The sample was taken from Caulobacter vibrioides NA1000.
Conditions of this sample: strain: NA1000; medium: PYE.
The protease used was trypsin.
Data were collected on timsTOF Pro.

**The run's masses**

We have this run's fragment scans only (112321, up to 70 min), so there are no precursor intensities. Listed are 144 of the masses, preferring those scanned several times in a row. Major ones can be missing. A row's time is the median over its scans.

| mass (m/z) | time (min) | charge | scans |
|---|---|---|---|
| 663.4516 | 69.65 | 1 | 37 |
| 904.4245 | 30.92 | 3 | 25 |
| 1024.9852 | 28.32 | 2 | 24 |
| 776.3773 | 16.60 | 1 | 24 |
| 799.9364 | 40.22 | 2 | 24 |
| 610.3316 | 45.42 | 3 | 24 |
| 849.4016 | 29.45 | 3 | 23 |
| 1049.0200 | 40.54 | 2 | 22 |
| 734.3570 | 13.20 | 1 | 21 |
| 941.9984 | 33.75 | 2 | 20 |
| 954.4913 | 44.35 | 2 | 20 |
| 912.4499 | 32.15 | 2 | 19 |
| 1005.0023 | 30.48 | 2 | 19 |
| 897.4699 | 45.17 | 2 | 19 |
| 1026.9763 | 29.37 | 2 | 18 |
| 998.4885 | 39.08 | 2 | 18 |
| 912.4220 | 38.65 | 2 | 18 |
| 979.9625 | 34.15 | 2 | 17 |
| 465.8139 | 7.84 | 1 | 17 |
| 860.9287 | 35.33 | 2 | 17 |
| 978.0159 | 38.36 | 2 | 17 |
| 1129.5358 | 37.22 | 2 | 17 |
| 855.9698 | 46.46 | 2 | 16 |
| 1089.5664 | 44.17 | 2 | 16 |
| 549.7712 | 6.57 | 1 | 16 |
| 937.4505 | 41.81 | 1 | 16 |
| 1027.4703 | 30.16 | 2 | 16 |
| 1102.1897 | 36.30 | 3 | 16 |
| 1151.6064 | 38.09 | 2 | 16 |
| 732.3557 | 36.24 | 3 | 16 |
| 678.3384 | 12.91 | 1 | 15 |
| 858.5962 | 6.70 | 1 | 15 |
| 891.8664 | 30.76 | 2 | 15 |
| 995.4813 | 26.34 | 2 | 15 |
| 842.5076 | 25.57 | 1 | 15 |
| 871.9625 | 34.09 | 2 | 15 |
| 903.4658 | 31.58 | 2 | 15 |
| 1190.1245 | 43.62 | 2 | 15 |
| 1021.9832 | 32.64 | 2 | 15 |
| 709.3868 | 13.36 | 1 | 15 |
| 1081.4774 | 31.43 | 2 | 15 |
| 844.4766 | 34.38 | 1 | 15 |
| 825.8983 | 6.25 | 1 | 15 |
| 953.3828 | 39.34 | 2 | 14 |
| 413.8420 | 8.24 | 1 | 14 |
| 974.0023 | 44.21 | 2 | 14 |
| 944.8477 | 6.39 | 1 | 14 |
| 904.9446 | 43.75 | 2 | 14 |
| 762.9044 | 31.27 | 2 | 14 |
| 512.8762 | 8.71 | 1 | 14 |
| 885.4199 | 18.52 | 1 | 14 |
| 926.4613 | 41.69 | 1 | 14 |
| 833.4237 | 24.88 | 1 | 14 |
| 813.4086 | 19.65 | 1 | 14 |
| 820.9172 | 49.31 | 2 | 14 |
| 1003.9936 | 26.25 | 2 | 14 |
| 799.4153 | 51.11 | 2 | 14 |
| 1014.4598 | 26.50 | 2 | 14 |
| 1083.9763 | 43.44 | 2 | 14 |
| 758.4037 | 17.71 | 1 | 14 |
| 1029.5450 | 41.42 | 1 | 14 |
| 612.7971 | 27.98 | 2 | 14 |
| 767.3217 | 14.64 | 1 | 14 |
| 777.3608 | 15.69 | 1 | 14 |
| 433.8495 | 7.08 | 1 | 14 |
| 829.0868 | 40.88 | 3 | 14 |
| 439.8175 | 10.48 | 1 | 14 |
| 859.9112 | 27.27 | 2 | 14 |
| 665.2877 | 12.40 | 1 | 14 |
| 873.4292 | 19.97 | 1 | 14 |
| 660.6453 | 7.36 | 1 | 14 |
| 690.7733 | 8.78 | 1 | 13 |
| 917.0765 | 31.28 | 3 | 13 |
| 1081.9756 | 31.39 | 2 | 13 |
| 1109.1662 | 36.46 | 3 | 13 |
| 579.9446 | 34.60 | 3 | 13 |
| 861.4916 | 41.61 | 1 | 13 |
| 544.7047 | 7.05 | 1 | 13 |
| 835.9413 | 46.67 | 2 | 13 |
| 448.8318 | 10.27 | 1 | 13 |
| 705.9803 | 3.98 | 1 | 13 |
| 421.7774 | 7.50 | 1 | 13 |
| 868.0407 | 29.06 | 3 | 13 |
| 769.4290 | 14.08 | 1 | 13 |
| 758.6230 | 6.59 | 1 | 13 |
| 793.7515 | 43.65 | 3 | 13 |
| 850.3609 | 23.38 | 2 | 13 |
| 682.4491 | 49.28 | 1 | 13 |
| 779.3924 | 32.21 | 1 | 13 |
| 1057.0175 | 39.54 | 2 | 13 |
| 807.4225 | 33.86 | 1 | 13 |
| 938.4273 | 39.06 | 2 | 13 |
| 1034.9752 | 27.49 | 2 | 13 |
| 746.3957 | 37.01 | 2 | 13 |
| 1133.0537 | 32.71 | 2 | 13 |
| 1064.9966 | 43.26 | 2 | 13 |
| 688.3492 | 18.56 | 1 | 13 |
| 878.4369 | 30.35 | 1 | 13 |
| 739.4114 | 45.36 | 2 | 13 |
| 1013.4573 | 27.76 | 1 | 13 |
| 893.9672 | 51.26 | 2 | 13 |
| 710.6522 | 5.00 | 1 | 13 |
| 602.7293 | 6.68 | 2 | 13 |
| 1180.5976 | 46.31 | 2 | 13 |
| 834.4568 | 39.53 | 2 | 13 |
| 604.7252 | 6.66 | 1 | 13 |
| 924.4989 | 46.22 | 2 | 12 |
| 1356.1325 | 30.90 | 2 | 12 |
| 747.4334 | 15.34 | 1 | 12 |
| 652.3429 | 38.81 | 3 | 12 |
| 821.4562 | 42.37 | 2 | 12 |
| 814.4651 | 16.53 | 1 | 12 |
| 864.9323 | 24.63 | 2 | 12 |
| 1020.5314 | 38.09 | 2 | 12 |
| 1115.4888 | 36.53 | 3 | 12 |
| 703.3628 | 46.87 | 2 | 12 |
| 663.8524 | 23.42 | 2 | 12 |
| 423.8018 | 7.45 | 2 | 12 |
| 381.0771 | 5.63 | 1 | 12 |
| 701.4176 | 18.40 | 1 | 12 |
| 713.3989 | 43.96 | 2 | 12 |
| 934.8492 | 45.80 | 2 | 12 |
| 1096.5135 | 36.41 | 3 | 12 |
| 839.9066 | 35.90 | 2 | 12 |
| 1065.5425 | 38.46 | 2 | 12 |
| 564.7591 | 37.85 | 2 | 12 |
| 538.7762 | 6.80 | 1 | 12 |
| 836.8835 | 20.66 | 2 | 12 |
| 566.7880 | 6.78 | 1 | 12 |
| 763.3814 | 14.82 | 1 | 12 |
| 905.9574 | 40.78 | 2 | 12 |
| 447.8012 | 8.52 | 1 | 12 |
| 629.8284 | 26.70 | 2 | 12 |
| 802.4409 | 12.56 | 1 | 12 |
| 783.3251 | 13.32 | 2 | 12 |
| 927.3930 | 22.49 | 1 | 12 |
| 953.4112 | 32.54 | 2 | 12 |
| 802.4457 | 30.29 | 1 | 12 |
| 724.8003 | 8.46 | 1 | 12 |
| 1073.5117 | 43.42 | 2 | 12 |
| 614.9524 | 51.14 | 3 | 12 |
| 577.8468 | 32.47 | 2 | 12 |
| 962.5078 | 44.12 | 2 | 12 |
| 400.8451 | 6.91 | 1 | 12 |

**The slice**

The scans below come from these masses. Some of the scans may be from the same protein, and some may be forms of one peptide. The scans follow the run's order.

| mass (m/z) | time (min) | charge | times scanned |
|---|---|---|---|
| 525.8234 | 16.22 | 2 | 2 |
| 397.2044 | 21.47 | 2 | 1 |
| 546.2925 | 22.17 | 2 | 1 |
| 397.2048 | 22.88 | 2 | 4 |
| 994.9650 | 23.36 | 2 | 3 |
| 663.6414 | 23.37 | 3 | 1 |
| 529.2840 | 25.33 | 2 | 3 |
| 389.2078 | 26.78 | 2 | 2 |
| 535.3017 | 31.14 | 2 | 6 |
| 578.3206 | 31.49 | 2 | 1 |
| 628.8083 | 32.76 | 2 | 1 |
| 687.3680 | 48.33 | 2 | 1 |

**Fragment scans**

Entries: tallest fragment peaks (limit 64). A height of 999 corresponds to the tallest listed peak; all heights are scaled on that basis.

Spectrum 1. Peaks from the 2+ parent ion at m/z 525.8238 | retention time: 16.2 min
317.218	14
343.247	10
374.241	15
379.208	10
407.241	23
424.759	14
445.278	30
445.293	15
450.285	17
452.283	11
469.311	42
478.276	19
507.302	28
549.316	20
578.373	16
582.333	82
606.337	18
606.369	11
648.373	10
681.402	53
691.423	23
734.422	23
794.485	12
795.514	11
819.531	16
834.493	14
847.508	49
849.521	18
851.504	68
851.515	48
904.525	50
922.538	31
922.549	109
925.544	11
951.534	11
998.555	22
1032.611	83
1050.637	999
Annotation: y_3 317.22, y_4 374.24, HAGI internal 379.21, GIVH internal 407.24, y_5 445.28, b_5-17 452.28, b_5 469.31, a_6 578.37, y_6 582.33, b_6 606.37, y_7 681.40, b_8 734.42, y_8 794.49, y_9-17 834.49, b_9 847.51, y_9 851.52, b_10 904.53, y_10 922.55, p 1050.64
Proposed peptide: KAGIVHAGIGK
Reliability: 0.99
Alternatives: none found

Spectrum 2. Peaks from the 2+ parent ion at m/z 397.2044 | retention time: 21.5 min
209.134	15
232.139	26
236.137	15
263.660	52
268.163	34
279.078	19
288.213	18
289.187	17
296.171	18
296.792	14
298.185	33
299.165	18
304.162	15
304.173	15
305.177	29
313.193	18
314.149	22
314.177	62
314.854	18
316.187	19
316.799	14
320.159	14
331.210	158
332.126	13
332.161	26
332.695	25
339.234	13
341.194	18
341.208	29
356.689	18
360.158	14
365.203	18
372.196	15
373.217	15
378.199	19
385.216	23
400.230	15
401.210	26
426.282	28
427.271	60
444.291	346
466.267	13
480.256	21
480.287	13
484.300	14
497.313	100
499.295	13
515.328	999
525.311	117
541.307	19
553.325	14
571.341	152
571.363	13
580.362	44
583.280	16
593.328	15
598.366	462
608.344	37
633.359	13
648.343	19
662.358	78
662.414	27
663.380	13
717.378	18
Annotation: y_2 232.14, b_2 279.08, y_3-17 314.18, y_3 331.21, M[+15.9949]AL internal 332.16, p-64^2 365.20, y_4-18 426.28, y_4-17 427.27, y_4 444.29, y_5 515.33, y_6-64 598.37, y_6 662.36
Proposed peptide: MM[+15.9949]ALVGR
Reliability: 0.95
Alternatives: M[+15.9949]MALVGR - 0.05

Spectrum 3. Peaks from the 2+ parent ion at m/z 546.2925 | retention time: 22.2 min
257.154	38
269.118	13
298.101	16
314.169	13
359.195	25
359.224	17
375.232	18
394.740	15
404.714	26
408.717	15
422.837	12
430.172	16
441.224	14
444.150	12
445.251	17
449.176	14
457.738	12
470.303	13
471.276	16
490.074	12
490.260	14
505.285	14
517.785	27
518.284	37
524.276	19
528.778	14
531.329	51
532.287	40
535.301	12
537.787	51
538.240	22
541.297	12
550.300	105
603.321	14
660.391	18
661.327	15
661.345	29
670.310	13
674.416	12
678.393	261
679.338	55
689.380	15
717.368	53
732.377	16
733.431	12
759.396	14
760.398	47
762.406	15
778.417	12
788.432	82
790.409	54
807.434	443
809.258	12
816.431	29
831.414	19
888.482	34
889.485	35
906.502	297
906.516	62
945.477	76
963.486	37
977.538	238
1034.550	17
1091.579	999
Annotation: b_8^2 408.72, y_9^2 517.79, y_4 531.33, VEFR internal 532.29, p-17^2 537.79, y_5-18 660.39, y_5 678.39, b_7 717.37, y_6-17 790.41, y_6 807.43, b_8 816.43, y_7-18 888.48, y_7-17 889.49, y_7 906.50, b_9 945.48, y_8 977.54, y_9 1034.55, p 1091.58
Proposed peptide: GGAVEFRVEK
Reliability: 0.99
Alternatives: none found

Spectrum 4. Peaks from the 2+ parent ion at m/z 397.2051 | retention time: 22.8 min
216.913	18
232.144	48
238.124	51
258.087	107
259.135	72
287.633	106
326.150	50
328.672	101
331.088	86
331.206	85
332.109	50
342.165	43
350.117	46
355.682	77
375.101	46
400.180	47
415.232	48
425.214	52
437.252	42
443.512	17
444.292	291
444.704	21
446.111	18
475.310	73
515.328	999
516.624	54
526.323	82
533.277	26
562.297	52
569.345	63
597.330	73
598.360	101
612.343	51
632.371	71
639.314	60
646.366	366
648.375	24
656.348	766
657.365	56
The same precursor as scan 2. A modification may sit on another residue here, which would move the fragments between the two sites. The peaks in common include that scan's y_2, y_3, y_4 and y_5.
Annotation: y_2 232.14, y_3 331.21, b_3-18 332.11, b_3 350.12, MALV internal 415.23, y_4 444.29, y_5 515.33, y_6 646.37
Proposed peptide: M[+15.9949]MALVGR
Reliability: 0.98
Alternatives: none found

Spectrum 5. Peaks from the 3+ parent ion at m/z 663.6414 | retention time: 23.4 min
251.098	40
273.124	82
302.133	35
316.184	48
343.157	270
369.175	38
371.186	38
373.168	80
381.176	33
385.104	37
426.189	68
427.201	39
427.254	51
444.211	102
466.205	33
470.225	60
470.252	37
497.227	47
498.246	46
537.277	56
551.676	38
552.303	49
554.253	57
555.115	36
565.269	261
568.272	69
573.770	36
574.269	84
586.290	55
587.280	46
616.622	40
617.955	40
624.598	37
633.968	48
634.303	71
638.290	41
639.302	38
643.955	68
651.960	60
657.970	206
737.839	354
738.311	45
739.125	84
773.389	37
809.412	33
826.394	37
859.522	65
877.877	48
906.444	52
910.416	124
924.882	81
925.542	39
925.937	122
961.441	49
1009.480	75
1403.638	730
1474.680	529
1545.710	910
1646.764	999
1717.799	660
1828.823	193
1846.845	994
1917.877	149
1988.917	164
Annotation: EAT internal 302.13, b_4 343.16, y_7^2 427.20, b_5 444.21, b_6-18 497.23, y_4 552.30, y_10-17^2 565.27, b_7-18 568.27, y_10^2 573.77, b_7 586.29, y_11^2 638.29, p-17^3 657.97, y_14^2 737.84, y_8 910.42, y_9 1009.48, y_13 1403.64, y_14 1474.68, y_15 1545.71, y_16 1646.76, y_17 1717.80, y_18-18 1828.82, y_18 1846.85, y_19 1917.88, p 1988.92
Proposed peptide: AAEATAAGAEHVGADDLYEK
Reliability: 0.99
Alternatives: none found

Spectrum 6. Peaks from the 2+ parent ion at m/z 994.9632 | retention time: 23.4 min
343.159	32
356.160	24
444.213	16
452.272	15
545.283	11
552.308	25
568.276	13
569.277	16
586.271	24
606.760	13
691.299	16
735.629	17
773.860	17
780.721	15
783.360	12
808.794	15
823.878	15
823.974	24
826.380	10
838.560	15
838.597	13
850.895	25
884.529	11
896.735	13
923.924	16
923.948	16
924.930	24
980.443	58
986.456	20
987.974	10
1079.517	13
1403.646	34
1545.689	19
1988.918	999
Same neutral mass as scan 5, in a different charge state and at about the same time. Shared peaks include scan 5's b_4, b_5, y_4, y_13 and y_15.
Annotation: b_4 343.16, b_5 444.21, y_4 552.31, b_7-18 568.28, y_16^2 823.88, y_17-17^2 850.90, y_18^2 923.92, b_11 980.44, p-17^2 986.46, b_12 1079.52, y_13 1403.65, y_15 1545.69, p 1988.92
Proposed peptide: AAEATAAGAEHVGADDLYEK
Reliability: 0.90
Alternatives: none found

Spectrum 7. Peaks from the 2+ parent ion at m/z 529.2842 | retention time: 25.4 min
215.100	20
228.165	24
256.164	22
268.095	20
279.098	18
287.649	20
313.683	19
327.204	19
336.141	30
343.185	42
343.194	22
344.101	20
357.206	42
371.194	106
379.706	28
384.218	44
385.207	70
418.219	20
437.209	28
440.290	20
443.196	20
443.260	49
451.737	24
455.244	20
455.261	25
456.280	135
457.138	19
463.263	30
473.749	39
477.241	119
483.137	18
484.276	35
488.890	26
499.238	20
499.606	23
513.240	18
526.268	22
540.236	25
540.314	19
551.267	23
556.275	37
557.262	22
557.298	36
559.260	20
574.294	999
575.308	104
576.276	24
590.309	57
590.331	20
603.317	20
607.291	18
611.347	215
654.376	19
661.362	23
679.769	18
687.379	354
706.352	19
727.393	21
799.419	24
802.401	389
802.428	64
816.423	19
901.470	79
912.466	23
Annotation: b_3 256.16, y_6^2 287.65, a_4 343.19, b_4 371.19, a_5 456.28, y_5 477.24, b_5 484.28, y_6-18 556.28, y_6-17 557.26, y_6 574.29, y_7 687.38, y_8 802.40, y_9 901.47
Proposed peptide: GVVN[+0.9840]LPSGTGR
Reliability: 0.99
Alternatives: none found

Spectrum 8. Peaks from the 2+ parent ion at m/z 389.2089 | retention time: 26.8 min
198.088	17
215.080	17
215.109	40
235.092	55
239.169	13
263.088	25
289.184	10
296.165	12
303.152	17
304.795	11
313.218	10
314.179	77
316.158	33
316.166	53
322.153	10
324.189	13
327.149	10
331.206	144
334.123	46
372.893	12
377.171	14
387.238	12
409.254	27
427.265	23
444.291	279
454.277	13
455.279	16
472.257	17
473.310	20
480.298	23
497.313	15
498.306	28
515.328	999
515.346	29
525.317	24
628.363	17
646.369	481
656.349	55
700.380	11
Compared with scan 2, this peptide measures about 15.99 Da lighter. The peaks in common include scan 2's y_3, y_4 and y_5. Shifted by that mass: scan 2's b_2 to 263.09, y_6 to 646.37.
Annotation: a_2 235.09, b_2 263.09, y_3-17 314.18, MAL internal 316.17, y_3 331.21, b_3 334.12, y_4-17 427.27, y_4 444.29, y_5-17 498.31, y_5 515.33, y_6 646.37
Proposed peptide: MMALVGR
Reliability: 0.98
Alternatives: none found

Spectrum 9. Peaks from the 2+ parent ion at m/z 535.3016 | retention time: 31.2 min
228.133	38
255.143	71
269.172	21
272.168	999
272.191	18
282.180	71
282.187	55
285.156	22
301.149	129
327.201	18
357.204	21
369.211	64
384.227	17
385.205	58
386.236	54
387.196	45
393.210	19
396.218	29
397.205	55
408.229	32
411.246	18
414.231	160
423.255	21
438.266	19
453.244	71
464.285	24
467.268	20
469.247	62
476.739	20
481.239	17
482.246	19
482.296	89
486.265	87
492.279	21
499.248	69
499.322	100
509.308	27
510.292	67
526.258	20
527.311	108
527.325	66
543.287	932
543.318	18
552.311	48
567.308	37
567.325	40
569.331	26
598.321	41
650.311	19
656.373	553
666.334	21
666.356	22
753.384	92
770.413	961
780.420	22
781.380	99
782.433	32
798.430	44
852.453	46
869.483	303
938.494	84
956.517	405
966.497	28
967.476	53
Annotation: NL internal 228.13, y_2-17 255.14, y_2 272.17, a_3 272.19, b_3-18 282.18, NLG internal 285.16, SVN internal 301.15, VNL internal 327.20, LGVD internal 385.21, a_4 386.24, y_3 387.20, b_4-18 396.22, b_4-17 397.21, b_4 414.23, y_4-17 469.25, y_4 486.27, a_5 499.32, b_5-18 509.31, b_5-17 510.29, y_5-17 526.26, b_5 527.33, y_5 543.29, b_6-17 567.31, y_6 656.37, y_7-17 753.38, y_7 770.41, b_8-18 780.42, b_8 798.43, y_8-17 852.45, y_8 869.48, y_9-18 938.49, y_9 956.52
Proposed peptide: ISVNLGVDPR
Reliability: 0.99
Alternatives: none found

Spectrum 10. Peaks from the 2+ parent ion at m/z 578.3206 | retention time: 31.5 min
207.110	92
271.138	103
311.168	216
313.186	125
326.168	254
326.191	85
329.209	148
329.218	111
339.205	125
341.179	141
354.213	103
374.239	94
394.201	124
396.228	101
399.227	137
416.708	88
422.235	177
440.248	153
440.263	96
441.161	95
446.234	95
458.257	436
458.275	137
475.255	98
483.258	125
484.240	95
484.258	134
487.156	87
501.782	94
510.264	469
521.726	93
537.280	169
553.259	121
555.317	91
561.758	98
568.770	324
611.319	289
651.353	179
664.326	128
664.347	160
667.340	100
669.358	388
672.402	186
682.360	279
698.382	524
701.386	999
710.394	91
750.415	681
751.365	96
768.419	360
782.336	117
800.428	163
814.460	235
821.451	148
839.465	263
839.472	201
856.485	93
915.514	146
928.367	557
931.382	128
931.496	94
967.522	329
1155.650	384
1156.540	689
Annotation: b_4-18 339.21, TVTP internal 399.23, b_5-18 440.25, b_5 458.26, PNVAQ internal 510.26, b_6 555.32, b_7-18 651.35, b_7 669.36, y_7 698.38, b_8-18 750.42, b_8 768.42, b_9-18 821.45, b_9 839.47, b_10 967.52
Proposed peptide: VGTVTPNVAQAV
Reliability: 0.99
Alternatives: none found

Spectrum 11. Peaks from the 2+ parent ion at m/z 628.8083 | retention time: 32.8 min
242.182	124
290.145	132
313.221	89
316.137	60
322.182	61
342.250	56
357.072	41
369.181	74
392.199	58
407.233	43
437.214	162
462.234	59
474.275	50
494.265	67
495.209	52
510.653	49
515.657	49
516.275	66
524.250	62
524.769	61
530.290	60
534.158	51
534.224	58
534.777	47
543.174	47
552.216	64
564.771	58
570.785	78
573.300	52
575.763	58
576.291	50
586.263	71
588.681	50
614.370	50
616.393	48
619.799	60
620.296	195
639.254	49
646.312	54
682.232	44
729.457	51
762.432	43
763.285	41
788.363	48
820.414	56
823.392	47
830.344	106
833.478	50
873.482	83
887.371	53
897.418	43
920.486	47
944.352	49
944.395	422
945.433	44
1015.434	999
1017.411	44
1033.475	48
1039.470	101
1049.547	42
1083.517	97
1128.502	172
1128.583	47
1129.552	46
Annotation: b_2 242.18, y_2 290.15, b_3 313.22, y_3 437.21, y_4-18 534.22, y_10^2 564.77, p-18^2 619.80, p-17^2 620.30, b_8 820.41, y_6 830.34, y_7 887.37, y_8 944.40, y_9 1015.43, y_10 1128.50
Proposed peptide: KIAGGFMDFDR
Reliability: 0.99
Alternatives: none found

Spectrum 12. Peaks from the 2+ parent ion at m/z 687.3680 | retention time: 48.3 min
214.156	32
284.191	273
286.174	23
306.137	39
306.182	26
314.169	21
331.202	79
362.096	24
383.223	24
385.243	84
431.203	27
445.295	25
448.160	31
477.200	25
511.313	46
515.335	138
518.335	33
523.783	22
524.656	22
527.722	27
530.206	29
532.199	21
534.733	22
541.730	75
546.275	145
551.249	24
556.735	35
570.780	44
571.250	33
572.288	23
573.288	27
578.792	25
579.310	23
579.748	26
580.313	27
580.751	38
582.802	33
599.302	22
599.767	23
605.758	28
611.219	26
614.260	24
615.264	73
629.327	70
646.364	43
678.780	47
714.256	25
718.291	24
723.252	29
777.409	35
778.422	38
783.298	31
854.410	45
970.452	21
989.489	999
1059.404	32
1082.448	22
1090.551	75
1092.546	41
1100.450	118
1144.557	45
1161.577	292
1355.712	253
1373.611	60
Annotation: b_3 284.19, IAT internal 286.17, b_4 385.24, y_5 515.34, y_11-18^2 572.29, b_6-18 579.31, y_12-17^2 629.33, y_6 646.36, y_7 777.41, y_9 989.49, y_10 1090.55, y_11-17 1144.56, y_11 1161.58
Proposed peptide: VIATPDMMALVGR
Reliability: 0.99
Alternatives: none found

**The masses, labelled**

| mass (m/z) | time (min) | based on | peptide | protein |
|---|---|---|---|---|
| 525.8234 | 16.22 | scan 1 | KAGIVHAGIGK | rplA |
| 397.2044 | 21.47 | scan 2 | MM[+15.9949]ALVGR (site uncertain) | rplA |
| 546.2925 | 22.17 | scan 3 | GGAVEFRVEK | rplA |
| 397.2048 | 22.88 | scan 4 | M[+15.9949]MALVGR | rplA |
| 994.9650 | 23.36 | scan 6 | AAEATAAGAEHVGADDLYEK | rplA |
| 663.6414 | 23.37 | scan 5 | AAEATAAGAEHVGADDLYEK | rplA |
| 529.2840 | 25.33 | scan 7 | GVVN[+0.9840]LPSGTGR | rplA |
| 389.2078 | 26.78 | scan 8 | MMALVGR | rplA |
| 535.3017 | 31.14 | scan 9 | ISVNLGVDPR | rplA |
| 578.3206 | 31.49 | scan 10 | VGTVTPNVAQAV | rplA |
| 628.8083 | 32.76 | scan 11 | KIAGGFMDFDR | rplA |
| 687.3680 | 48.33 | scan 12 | VIATPDMMALVGR | rplA |

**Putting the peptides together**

- Scans 1, 2, 3, 4, 5, 6, 7, 8, 9, 10, 11 and 12: 9 peptides of Large ribosomal subunit protein uL1 (rplA, B8H0P3). These scans cover residues 42-51, 59-69, 82-124, 140-151 and 156-175 of its 229 residues.